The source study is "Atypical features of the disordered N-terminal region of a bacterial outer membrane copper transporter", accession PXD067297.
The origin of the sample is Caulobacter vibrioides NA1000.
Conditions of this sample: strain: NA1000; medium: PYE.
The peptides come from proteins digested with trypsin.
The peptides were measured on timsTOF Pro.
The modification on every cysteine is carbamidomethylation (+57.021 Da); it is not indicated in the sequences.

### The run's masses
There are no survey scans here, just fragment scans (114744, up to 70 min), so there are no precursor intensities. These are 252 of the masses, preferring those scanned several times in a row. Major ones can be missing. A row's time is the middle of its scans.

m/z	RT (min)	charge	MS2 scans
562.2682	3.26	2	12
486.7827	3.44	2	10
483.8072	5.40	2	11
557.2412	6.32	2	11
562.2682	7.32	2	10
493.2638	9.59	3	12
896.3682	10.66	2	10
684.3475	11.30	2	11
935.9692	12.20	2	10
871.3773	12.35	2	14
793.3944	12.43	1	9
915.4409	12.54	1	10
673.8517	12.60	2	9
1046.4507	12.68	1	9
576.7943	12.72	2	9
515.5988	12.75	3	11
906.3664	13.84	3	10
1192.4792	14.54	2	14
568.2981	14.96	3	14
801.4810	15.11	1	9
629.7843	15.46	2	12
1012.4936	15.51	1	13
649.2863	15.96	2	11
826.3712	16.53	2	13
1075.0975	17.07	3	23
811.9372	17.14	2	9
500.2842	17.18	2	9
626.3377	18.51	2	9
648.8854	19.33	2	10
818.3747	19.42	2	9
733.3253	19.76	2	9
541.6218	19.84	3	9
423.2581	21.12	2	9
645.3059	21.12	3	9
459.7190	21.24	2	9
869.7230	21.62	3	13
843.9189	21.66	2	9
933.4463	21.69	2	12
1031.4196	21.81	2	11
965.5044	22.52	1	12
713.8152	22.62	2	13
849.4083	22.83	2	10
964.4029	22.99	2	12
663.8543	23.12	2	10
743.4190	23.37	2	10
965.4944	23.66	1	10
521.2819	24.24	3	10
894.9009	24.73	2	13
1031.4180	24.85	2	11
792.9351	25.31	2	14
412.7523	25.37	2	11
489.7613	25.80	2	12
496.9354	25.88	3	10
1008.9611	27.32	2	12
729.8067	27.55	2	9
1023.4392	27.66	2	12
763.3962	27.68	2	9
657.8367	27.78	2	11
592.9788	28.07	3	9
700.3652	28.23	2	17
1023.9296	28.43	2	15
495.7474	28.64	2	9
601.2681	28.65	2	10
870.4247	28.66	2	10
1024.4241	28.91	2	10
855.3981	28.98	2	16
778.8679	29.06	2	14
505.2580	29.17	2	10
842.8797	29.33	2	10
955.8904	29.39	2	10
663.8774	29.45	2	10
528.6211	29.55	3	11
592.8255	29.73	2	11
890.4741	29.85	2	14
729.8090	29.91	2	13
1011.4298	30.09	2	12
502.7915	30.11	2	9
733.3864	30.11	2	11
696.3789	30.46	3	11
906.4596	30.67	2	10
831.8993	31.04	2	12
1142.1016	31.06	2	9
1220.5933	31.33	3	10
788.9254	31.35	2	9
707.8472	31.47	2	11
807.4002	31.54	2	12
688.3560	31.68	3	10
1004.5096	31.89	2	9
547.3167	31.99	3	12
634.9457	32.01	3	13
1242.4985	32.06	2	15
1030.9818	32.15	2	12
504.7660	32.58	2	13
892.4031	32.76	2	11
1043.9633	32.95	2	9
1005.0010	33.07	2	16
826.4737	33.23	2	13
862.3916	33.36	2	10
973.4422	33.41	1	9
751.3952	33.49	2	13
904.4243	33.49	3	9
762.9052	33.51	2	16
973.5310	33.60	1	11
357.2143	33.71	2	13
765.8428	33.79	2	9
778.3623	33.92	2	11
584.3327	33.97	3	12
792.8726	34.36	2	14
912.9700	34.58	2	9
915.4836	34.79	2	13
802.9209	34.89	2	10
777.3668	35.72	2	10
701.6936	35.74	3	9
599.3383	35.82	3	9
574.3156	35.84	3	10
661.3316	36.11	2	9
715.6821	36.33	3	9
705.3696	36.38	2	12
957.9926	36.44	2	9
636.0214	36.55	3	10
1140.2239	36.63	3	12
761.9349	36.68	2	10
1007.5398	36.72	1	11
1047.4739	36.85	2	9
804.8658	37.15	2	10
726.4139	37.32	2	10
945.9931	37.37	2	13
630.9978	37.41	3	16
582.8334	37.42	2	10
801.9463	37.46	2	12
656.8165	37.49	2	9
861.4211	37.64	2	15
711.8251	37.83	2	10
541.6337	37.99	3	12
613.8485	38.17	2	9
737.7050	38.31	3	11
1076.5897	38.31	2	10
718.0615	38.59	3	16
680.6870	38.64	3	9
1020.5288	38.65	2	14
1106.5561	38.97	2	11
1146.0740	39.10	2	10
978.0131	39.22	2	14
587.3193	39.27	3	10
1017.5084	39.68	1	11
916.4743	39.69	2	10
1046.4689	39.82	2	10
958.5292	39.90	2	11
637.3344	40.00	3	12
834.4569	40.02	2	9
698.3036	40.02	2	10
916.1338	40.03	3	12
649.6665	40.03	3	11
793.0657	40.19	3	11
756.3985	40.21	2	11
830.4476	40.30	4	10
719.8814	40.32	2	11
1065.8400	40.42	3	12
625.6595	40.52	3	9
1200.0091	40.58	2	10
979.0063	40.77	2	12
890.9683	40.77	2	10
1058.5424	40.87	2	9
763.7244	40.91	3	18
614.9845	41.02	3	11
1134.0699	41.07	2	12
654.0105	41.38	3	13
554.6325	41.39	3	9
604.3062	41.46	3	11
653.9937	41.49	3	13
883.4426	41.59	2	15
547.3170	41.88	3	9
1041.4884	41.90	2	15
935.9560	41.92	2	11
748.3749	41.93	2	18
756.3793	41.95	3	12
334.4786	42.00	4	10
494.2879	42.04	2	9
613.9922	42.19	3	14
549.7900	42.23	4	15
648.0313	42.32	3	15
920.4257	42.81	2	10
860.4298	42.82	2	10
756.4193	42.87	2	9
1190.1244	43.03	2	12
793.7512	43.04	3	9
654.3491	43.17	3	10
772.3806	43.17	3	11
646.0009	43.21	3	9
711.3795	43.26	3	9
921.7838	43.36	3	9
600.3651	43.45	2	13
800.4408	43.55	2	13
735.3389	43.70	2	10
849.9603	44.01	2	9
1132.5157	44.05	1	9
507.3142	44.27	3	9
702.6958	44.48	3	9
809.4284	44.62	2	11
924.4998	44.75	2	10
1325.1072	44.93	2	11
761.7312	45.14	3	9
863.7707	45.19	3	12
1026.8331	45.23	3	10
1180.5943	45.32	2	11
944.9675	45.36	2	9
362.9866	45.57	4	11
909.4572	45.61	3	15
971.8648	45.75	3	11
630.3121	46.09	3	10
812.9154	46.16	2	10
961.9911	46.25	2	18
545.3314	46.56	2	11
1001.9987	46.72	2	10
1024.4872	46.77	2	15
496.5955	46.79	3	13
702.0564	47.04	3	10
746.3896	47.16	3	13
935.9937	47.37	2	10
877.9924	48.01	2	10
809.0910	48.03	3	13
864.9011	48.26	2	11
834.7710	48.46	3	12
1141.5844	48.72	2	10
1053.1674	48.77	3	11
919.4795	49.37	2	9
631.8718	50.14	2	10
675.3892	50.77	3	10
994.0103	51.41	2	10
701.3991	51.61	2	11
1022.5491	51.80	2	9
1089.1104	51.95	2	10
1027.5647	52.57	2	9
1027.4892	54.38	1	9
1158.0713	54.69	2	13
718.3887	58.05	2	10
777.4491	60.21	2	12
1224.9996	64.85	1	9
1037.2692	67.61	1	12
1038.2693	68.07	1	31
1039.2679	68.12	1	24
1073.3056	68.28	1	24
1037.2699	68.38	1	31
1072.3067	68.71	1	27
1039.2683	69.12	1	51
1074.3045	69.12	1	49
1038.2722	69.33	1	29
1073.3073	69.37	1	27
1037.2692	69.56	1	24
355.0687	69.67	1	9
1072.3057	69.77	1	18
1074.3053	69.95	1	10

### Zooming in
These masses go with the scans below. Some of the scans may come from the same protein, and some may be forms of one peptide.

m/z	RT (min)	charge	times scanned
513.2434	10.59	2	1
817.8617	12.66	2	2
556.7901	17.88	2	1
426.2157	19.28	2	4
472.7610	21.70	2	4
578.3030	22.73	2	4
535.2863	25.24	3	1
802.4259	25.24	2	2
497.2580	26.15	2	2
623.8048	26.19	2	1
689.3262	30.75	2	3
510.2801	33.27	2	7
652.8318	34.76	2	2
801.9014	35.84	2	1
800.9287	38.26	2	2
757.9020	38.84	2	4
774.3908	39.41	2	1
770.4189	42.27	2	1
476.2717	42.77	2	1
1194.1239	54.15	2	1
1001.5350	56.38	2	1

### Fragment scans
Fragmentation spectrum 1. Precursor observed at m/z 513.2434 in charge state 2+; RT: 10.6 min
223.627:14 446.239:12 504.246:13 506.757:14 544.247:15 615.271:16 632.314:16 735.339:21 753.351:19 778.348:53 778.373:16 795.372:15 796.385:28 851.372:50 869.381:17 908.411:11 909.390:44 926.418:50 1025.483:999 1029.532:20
Leading candidate: VMYADRDR (confident)
Fragment matches: 446.239 (y3); 504.246 (prec-H2O^2); 544.247 (y4-NH3); 632.314 (y5); 778.348 (y6-NH3); 795.372 (y6); 851.372 (b7); 908.411 (y7-H2O); 909.390 (y7-NH3); 926.418 (y7); 1025.483 (prec)

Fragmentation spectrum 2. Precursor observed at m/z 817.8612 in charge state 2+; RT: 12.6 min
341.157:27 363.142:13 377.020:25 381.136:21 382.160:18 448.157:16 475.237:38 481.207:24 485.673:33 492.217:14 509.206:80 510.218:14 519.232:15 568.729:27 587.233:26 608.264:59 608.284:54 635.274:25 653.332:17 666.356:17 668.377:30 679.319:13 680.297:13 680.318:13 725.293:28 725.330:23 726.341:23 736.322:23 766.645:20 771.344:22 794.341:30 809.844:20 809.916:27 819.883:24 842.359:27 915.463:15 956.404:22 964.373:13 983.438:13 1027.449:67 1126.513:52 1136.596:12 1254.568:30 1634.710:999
Leading candidate: ADGHQVAYGTCYHR (confident)
Fragment matches: 363.142 (b4-H2O); 475.237 (y3); 492.217 (b10-NH3^2); 509.206 (b5); 608.284 (b6); 635.274 (y4); 679.319 (b7); 736.322 (y5); 956.404 (y7); 983.438 (b10-NH3); 1027.449 (y8); 1126.513 (y9); 1254.568 (y10); 1634.710 (prec)

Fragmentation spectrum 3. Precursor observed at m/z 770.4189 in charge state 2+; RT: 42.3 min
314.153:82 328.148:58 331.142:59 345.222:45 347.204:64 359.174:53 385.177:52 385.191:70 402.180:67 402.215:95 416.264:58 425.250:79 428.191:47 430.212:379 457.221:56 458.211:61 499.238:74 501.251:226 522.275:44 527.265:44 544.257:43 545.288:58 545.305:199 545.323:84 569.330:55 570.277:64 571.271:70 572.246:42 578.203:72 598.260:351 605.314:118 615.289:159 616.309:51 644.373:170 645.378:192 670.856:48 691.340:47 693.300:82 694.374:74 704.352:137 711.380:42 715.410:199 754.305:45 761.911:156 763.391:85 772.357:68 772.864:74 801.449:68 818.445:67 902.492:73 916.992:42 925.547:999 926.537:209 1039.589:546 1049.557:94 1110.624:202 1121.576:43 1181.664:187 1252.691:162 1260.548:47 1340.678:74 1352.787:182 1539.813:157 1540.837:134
Leading candidate: GMVAAANPLAVEAGLR (confident)
Fragment matches: 345.222 (y3); 359.174 (b4); 402.215 (a5); 416.264 (y4); 430.212 (b5); 501.251 (b6); 545.305 (y5); 598.260 (b7-NH3); 615.289 (b7); 644.373 (y6); 715.410 (y7); 761.911 (prec-NH3^2); 925.547 (y9); 1039.589 (y10); 1110.624 (y11); 1181.664 (y12); 1252.691 (y13)

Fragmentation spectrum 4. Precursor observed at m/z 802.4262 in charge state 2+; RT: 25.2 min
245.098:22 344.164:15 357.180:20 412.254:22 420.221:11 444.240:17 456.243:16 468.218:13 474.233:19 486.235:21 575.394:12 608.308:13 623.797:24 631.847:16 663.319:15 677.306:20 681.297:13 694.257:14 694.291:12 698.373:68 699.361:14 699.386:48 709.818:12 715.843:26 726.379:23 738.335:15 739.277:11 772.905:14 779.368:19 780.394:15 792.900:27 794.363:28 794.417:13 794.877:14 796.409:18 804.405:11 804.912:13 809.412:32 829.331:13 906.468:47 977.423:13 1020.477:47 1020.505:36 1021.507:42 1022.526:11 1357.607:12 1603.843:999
Leading candidate: AGDVLKNPAYAETVR (probable)
Fragment matches: 456.243 (b5); 698.373 (b7); 809.412 (y7); 906.468 (y8); 1020.505 (y9); 1021.507 (y9 iso1); 1603.843 (prec)

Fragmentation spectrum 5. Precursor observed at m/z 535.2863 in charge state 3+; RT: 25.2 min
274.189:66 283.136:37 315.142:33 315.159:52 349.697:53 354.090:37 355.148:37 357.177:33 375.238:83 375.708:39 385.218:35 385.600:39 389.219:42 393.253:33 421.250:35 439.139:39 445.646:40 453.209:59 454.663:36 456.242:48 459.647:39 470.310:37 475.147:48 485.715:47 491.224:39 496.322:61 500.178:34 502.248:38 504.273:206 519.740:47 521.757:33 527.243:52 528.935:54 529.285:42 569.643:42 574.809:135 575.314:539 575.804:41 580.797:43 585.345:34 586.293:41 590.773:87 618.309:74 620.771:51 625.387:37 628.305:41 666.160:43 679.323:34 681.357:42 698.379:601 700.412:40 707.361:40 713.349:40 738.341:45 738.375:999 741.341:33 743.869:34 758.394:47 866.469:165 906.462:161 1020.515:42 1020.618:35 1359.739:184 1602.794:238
Same neutral mass as scan 4, in a different charge state and at about the same time. Shared peaks include that scan's b5, b7, y8 and y9.
Leading candidate: AGDVLKNPAYAETVR (confident)
Fragment matches: 274.189 (y2); 349.697 (b7^2); 375.238 (y3); 389.219 (b8-H2O^2); 456.242 (b5); 502.248 (y9-NH3^2); 504.273 (y4); 529.285 (prec-H2O^3); 574.809 (y10^2); 575.314 (y5); 681.357 (b7-NH3); 698.379 (b7); 738.375 (y6); 758.394 (y14-NH3^2); 866.469 (b9); 906.462 (y8); 1020.515 (y9)

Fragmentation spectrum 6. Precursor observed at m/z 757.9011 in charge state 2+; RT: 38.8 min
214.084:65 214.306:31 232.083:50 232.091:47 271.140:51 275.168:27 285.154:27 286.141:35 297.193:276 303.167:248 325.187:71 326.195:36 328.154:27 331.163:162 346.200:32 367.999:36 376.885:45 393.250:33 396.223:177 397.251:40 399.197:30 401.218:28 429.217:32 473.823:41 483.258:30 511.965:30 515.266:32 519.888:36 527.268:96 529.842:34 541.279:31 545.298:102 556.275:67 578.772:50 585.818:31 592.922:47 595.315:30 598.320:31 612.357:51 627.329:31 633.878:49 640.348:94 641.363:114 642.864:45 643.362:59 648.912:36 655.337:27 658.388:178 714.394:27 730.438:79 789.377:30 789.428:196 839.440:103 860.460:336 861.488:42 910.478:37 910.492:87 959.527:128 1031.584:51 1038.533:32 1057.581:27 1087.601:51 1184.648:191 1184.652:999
Leading candidate: SSGVPGAVAMLAQAQK (confident)
Fragment matches: 214.084 (b3-H2O); 232.091 (b3); 271.140 (int(AQA)); 275.168 (y2); 303.167 (a4); 325.187 (int(VPGA)); 331.163 (b4); 396.223 (int(PGAVA)); 399.197 (int(AQAQ)); 527.268 (int(PGAVAM)); 545.298 (y5); 556.275 (b7); 641.363 (y6-NH3); 655.337 (b8); 658.388 (y6); 714.394 (y15^2); 789.428 (y7); 860.460 (y8); 959.527 (y9); 1087.601 (y11); 1184.648 (y12)

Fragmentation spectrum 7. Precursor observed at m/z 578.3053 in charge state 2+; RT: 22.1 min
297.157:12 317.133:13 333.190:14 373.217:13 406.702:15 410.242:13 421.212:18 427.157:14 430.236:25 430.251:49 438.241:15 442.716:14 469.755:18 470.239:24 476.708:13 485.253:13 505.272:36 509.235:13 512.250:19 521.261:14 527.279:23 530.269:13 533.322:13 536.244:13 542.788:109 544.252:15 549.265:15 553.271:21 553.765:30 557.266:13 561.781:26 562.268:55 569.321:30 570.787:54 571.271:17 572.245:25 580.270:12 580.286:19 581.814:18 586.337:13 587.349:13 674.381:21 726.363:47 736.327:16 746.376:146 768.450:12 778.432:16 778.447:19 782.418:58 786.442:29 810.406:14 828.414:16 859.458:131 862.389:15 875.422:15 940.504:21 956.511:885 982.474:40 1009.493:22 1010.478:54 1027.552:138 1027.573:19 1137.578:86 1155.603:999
Leading candidate: AGAPLCRPWK (confident)
Fragment matches: 297.157 (b4); 333.190 (y2); 410.242 (b5); 430.236 (y6^2); 430.251 (y3); 470.239 (y7-NH3^2); 527.279 (int(PLCR)); 542.788 (y9^2); 569.321 (y4-NH3); 586.337 (y4); 726.363 (b7); 746.376 (y5); 810.406 (int(PLCRPW)); 859.458 (y6); 956.511 (y7); 1009.493 (b9); 1027.552 (y8); 1155.603 (prec)

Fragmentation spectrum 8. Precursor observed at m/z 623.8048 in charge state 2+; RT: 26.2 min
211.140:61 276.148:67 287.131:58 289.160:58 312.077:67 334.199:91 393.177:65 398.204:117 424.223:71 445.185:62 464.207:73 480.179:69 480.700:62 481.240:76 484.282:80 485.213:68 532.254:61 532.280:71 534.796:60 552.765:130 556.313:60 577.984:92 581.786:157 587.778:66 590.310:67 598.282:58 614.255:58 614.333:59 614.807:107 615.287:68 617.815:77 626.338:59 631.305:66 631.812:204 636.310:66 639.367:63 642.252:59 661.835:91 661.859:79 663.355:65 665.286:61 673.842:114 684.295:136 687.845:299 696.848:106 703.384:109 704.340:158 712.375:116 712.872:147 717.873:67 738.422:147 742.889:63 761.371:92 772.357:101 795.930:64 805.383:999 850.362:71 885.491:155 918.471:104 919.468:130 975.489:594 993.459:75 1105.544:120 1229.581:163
Leading candidate: AAEGLTDNAAWK (confident)
Fragment matches: 424.223 (b5-H2O); 552.765 (y10^2); 614.807 (prec-H2O^2); 615.287 (prec-NH3^2); 704.340 (y6); 772.357 (b8); 805.383 (y7); 918.471 (y8); 975.489 (y9)

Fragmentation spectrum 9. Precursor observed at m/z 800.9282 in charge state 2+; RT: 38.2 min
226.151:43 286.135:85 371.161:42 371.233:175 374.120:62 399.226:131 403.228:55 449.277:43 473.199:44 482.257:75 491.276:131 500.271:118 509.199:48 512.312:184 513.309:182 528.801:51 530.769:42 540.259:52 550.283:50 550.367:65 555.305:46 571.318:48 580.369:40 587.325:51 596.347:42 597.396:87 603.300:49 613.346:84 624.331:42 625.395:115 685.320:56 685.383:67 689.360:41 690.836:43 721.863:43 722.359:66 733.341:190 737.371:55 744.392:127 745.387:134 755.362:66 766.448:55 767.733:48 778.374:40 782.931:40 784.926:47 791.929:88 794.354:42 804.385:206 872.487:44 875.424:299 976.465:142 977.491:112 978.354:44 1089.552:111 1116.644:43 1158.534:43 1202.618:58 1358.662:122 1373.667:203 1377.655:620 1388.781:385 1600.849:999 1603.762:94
Leading candidate: LLN(deam)GLLTAAGADSAGQK (probable)
Fragment matches: 399.226 (b4); 403.228 (y4); 512.312 (b5); 597.396 (a6); 625.395 (b6); 733.341 (y8); 744.392 (y16^2); 791.929 (prec-H2O^2); 804.385 (y9); 875.424 (y10); 976.465 (y11); 1089.552 (y12); 1202.618 (y13); 1600.849 (prec)

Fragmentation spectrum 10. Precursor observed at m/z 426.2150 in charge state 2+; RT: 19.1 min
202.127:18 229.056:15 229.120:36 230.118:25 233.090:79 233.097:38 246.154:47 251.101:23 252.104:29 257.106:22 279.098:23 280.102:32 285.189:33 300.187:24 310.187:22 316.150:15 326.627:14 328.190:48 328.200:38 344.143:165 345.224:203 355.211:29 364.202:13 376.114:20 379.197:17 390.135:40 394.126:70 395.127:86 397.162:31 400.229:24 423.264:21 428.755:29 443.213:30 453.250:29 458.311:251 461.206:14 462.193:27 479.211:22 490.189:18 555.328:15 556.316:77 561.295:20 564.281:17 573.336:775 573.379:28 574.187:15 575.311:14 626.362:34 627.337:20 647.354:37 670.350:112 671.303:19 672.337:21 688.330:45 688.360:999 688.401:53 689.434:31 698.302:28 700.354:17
Leading candidate: YDDLVAR (confident)
Fragment matches: 229.120 (int(DL)); 246.154 (y2); 251.101 (a2); 279.098 (b2); 328.200 (y3-NH3); 344.143 (int(DDL)); 345.224 (y3); 376.114 (b3-H2O); 394.126 (b3); 443.213 (int(DDLV)); 458.311 (y4); 555.328 (y5-H2O); 556.316 (y5-NH3); 573.336 (y5); 670.350 (y6-H2O); 688.360 (y6)

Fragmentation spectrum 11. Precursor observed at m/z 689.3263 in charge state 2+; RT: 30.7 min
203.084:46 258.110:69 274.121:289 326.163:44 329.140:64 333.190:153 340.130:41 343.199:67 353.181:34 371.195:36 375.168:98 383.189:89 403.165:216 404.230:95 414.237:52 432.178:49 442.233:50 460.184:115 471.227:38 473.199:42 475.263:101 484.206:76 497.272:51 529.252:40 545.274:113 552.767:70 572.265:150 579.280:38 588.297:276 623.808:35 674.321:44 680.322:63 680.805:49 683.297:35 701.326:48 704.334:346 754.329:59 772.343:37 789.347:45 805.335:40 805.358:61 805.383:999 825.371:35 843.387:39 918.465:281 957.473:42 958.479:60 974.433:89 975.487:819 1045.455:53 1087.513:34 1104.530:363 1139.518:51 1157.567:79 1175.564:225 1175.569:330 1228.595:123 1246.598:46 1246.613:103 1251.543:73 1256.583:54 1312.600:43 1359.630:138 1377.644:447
Against scan 8, the neutral mass is about 131.04 Da heavier. Recurring here: scan 8's y6, y7, y8, y9 and y10^2.
Leading candidate: MAAEGLTDNAAWK (confident)
Fragment matches: 203.084 (b2); 258.110 (int(AEG)); 274.121 (b3); 333.190 (y2); 371.195 (int(AEGL)); 375.168 (a4); 403.165 (b4); 404.230 (y3); 460.184 (b5); 475.263 (y4); 552.767 (y10^2); 579.280 (y11-H2O^2); 588.297 (y11^2); 623.808 (y12^2); 674.321 (b7); 680.322 (prec-H2O^2); 680.805 (prec-NH3^2); 704.334 (y6); 789.347 (b8); 805.383 (y7); 918.465 (y8); 957.473 (y9-H2O); 958.479 (y9-NH3); 974.433 (b10); 975.487 (y9); 1045.455 (b11); 1087.513 (y10-NH3); 1104.530 (y10); 1157.567 (y11-H2O); 1175.569 (y11); 1228.595 (y12-H2O); 1246.613 (y12); 1377.644 (prec)

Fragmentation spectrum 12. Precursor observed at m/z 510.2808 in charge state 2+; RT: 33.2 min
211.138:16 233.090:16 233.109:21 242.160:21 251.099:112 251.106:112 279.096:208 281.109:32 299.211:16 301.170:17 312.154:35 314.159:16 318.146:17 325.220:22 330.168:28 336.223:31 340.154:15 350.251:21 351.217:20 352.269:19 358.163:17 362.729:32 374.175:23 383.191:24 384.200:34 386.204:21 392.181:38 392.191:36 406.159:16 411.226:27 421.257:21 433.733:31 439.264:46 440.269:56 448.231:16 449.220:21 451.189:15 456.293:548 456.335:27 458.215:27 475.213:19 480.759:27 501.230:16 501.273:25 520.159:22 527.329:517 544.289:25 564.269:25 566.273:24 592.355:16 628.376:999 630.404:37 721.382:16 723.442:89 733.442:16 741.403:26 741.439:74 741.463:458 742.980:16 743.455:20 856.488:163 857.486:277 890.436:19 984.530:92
Leading candidate: YDLTAPLAR (confident)
Fragment matches: 251.106 (a2); 279.096 (b2); 312.154 (int(DLT-H2O)); 330.168 (int(DLT)); 374.175 (b3-H2O); 392.181 (b3); 439.264 (y4-NH3); 456.293 (y4); 475.213 (b4-H2O); 501.273 (prec-H2O^2); 527.329 (y5); 564.269 (b5); 628.376 (y6); 723.442 (y7-H2O); 741.463 (y7); 856.488 (y8)

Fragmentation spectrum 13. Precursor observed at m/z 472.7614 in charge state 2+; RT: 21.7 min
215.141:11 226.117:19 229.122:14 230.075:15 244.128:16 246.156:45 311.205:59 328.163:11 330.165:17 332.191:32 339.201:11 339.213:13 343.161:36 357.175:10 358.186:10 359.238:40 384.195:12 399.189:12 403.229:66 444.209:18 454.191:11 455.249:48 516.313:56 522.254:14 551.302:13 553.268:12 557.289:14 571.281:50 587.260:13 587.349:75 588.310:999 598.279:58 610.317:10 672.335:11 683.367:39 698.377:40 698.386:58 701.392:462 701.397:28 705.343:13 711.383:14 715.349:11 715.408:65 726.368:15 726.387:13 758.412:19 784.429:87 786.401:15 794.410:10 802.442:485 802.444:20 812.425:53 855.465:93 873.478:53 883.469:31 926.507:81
Leading candidate: AATLDNIAR (confident)
Fragment matches: 215.141 (int(TL)); 226.117 (b3-H2O); 230.075 (int(DN)); 244.128 (b3); 246.156 (y2); 330.165 (int(TLD)); 339.201 (b4-H2O); 343.161 (int(LDN)); 359.238 (y3); 444.209 (int(TLDN)); 571.281 (y5-NH3); 588.310 (y5); 701.392 (y6); 784.429 (y7-H2O); 802.442 (y7); 855.465 (y8-H2O); 873.478 (y8)

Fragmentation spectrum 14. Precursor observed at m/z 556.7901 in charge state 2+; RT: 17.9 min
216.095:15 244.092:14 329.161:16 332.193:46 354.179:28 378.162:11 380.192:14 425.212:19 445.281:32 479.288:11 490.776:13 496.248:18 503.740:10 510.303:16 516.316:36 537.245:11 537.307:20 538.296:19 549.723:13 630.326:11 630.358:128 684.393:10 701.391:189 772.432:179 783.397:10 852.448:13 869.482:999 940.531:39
Leading candidate: DGAPAANAIAGGK (confident)
Fragment matches: 216.095 (a3); 244.092 (b3); 332.193 (y4); 354.179 (int(PAAN)); 425.212 (int(PAANA)); 445.281 (y5); 516.316 (y6); 538.296 (int(PAANAI)); 630.358 (y7); 701.391 (y8); 772.432 (y9); 852.448 (y10-NH3); 869.482 (y10); 940.531 (y11)

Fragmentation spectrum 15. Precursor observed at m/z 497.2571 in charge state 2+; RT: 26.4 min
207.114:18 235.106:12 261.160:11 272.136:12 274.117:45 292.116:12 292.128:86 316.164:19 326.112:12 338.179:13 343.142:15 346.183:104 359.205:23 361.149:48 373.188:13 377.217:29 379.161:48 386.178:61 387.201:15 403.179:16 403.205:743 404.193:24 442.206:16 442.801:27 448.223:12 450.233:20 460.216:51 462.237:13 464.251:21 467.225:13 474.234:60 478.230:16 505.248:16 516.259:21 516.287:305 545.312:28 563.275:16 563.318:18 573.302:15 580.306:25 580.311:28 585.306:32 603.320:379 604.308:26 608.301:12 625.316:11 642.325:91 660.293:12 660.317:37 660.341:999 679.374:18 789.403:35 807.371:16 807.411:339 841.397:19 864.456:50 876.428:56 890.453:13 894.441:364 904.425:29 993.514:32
Leading candidate: VSFGSIGGGGR (confident)
Fragment matches: 207.114 (int(SF-CO)); 235.106 (int(SF)); 272.136 (y3-NH3); 274.117 (int(SFG-H2O)); 292.128 (int(SFG)); 316.164 (b3-H2O); 346.183 (y4); 373.188 (b4-H2O); 379.161 (int(SFGS)); 386.178 (y5-NH3); 403.205 (y5); 450.233 (a5); 460.216 (b5-H2O); 478.230 (b5); 516.287 (y6); 573.302 (b6-H2O); 585.306 (y7-H2O); 603.320 (y7); 642.325 (y8-H2O); 660.341 (y8); 789.403 (y9-H2O); 807.411 (y9); 876.428 (y10-H2O); 894.441 (y10); 993.514 (prec)
Probable second peptide in the scan: MGGAVLEYR (2+, m/z 498.25): 338.179 (y2); 467.225 (y3); 580.306 (y4); 679.374 (y5); 864.456 (y8)

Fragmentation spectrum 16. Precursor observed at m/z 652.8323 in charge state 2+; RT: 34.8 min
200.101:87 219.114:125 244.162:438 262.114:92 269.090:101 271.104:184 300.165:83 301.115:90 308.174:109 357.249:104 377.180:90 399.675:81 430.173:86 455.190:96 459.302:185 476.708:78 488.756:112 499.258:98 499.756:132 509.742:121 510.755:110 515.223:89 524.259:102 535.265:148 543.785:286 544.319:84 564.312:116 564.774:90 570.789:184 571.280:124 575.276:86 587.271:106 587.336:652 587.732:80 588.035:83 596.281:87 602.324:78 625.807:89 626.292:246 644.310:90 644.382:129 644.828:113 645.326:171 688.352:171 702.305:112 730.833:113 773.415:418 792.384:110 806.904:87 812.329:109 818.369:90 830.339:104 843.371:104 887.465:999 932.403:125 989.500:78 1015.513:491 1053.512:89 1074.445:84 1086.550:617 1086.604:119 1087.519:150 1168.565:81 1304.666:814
Leading candidate: FAAQNWETLPK (confident)
Fragment matches: 200.101 (int(AQ)); 219.114 (b2); 244.162 (y2); 357.249 (y3); 430.173 (int(NWE)); 499.258 (y8-H2O^2); 499.756 (y8-NH3^2); 515.223 (b5-NH3); 535.265 (y9-NH3^2); 543.785 (y9^2); 570.789 (y10-NH3^2); 587.336 (y5); 644.310 (prec-NH3^2); 773.415 (y6); 830.339 (b7-NH3); 887.465 (y7); 1015.513 (y8); 1086.550 (y9)

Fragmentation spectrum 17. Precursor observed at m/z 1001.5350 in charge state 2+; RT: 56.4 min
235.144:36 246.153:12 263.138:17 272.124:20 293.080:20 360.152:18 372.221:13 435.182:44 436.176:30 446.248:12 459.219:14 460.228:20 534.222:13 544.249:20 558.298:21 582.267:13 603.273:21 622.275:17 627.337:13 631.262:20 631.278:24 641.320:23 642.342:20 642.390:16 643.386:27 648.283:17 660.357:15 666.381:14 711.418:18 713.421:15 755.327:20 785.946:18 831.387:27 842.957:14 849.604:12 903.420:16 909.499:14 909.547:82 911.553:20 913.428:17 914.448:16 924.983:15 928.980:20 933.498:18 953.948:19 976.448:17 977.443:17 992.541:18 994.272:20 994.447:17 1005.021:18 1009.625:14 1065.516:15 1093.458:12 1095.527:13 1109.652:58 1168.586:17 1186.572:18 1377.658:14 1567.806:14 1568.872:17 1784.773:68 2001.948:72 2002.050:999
Leading candidate: YVGDPDFVTVPVAGLLDPK (probable)
Fragment matches: 235.144 (a2); 263.138 (b2); 435.182 (b4); 642.390 (y6); 713.421 (y7); 909.547 (y9); 976.448 (b9-H2O); 977.443 (b9-H2O iso1); 992.541 (prec-H2O^2); 994.447 (b9); 1109.652 (y11); 2002.050 (prec)

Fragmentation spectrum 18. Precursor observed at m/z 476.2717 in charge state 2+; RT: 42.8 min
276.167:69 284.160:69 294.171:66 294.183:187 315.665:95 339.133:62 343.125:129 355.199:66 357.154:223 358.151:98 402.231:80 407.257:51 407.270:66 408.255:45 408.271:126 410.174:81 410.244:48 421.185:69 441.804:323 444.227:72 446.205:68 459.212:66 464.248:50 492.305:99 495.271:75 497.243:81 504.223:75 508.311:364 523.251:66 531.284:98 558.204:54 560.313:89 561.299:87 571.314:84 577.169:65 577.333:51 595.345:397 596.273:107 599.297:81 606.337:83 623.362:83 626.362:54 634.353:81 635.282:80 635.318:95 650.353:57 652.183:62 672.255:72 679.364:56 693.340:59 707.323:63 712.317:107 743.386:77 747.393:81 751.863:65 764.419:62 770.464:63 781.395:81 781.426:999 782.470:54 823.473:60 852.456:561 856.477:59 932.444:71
Leading candidate: VAWSTLFK (probable)
Fragment matches: 294.183 (y2); 407.270 (y3); 444.227 (b4); 446.205 (int(AWST)); 508.311 (y4); 577.333 (y5-H2O); 595.345 (y5); 781.426 (y6); 852.456 (y7)

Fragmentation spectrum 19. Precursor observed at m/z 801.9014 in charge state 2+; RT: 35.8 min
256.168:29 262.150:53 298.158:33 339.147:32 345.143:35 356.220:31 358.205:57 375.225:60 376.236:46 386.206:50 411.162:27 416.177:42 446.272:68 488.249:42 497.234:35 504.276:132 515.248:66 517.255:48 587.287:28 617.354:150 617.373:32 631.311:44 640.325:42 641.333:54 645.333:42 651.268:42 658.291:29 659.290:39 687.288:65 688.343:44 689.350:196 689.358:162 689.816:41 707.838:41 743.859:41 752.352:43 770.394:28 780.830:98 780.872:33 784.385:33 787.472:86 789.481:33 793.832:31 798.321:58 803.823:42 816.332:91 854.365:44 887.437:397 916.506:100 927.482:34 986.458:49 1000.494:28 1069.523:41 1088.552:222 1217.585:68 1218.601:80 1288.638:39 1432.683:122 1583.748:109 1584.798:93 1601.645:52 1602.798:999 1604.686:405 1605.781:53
Leading candidate: VAGSAEGDEGLLELSR (confident)
Fragment matches: 262.150 (y2); 356.220 (int(LLE)); 358.205 (y3-NH3); 386.206 (b5); 497.234 (b6-H2O); 504.276 (y4); 515.248 (b6); 617.354 (y5); 687.288 (b8); 688.343 (y13^2); 707.838 (y14-H2O^2); 743.859 (y15-NH3^2); 787.472 (y7); 798.321 (b9-H2O); 816.332 (b9); 916.506 (y8); 986.458 (b11); 1088.552 (y10); 1217.585 (y11); 1288.638 (y12); 1432.683 (y14); 1602.798 (prec)

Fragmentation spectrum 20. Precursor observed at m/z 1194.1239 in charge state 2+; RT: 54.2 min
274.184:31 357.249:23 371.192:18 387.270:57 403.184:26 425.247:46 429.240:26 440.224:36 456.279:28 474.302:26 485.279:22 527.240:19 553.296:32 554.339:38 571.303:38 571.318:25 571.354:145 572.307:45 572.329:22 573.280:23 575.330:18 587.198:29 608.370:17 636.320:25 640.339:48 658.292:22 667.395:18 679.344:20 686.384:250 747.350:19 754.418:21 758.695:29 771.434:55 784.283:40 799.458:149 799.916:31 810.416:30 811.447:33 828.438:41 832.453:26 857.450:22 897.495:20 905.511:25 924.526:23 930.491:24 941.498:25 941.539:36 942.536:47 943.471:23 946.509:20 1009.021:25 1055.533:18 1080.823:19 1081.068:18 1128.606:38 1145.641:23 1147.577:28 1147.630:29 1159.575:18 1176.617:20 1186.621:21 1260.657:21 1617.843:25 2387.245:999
Leading candidate: IDAALSSLGIADDQAFIDPSIVR (confident)
Fragment matches: 274.184 (y2); 371.192 (b4); 387.270 (y3); 474.302 (y4); 553.296 (b6-H2O); 554.339 (y5-NH3); 571.303 (b6); 571.354 (y5); 640.339 (b7-H2O); 679.344 (y12-H2O^2); 686.384 (y6); 771.434 (b8); 799.458 (y7); 799.916 (y15-H2O^2); 828.438 (b9); 941.539 (b10); 943.471 (y18-H2O^2); 1009.021 (y19^2); 1128.606 (y10-NH3); 1145.641 (y10); 1260.657 (y11); 2387.245 (prec)

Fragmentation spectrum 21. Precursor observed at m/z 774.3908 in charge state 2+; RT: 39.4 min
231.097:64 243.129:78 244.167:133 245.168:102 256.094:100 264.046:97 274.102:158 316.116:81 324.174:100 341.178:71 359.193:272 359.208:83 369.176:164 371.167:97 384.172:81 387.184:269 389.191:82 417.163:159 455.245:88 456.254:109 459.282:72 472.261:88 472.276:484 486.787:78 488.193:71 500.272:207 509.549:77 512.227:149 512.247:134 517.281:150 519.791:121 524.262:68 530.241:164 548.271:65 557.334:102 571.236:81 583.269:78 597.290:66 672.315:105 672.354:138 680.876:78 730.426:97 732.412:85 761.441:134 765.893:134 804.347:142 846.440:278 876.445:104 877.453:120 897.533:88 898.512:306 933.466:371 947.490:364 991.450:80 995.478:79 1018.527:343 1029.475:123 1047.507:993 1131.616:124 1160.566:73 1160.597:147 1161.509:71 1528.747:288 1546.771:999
Leading candidate: DAETLAADGFVVSPR (confident)
Fragment matches: 316.116 (b3); 359.208 (y3); 417.163 (b4); 512.227 (b5-H2O); 530.241 (b5); 557.334 (y5); 583.269 (b6-H2O); 672.315 (b7); 672.354 (y13-H2O^2); 761.441 (y7); 876.445 (y8); 947.490 (y9); 991.450 (b10); 1018.527 (y10); 1131.616 (y11)
Probable second peptide in the scan: EGSLINSDTLCIPK (2+, m/z 773.89): 244.167 (y2); 274.102 (b3); 387.184 (b4); 500.272 (b5); 517.281 (y4); 846.440 (y7); 933.466 (y8); 1047.507 (y9); 1160.597 (y10)

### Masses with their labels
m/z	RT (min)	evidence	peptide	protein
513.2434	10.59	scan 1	VMYADRDR	Glutathione hydrolase proenzyme (A0A0H3C5S0)
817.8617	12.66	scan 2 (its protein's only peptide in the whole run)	ADGHQVAYGTCYHR	Lipoprotein (A0A0H3CAA7) (rests on one peptide)
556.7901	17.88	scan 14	DGAPAANAIAGGK	Glutathione hydrolase proenzyme (A0A0H3C5S0)
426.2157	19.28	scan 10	YDDLVAR	hisS
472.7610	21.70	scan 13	AATLDNIAR	hisS
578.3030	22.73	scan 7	AGAPLCRPWK	Glutathione hydrolase proenzyme (A0A0H3C5S0)
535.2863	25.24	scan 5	AGDVLKNPAYAETVR	Glutathione hydrolase proenzyme (A0A0H3C5S0)
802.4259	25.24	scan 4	AGDVLKNPAYAETVR	Glutathione hydrolase proenzyme (A0A0H3C5S0)
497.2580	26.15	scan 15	VSFGSIGGGGR	hisS
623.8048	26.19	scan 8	AAEGLTDNAAWK	hisS
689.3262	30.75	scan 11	MAAEGLTDNAAWK	hisS
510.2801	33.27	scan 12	YDLTAPLAR	hisS
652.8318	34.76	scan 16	FAAQNWETLPK	hisS
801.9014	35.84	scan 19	VAGSAEGDEGLLELSR	hisS
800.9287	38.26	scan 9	LLN(deam)GLLTAAGADSAGQK	hisS
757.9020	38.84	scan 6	SSGVPGAVAMLAQAQK	Glutathione hydrolase proenzyme (A0A0H3C5S0)
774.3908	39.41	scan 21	DAETLAADGFVVSPR	Glutathione hydrolase proenzyme (A0A0H3C5S0)
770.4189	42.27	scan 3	GMVAAANPLAVEAGLR	Glutathione hydrolase proenzyme (A0A0H3C5S0)
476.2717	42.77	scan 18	VAWSTLFK	Glutathione hydrolase proenzyme (A0A0H3C5S0)
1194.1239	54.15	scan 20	IDAALSSLGIADDQAFIDPSIVR	hisS
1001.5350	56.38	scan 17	YVGDPDFVTVPVAGLLDPK	Glutathione hydrolase proenzyme (A0A0H3C5S0)

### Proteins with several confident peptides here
- Scans 1, 3, 4, 5, 6, 7, 14, 17, 18 and 21: 9 peptides of Glutathione hydrolase proenzyme (CCNA_00565, A0A0H3C5S0). These scans cover residues 46-61, 143-158, 163-185, 217-231, 275-284, 332-358 and 446-458 of its 580 residues.
- Scans 8, 9, 10, 11, 12, 13, 15, 16, 19 and 20: 10 peptides of Histidine--tRNA ligase (hisS, Q9A2P3). These scans cover residues 92-111, 181-197, 257-265, 267-305, 331-348 and 459-471 of its 495 residues.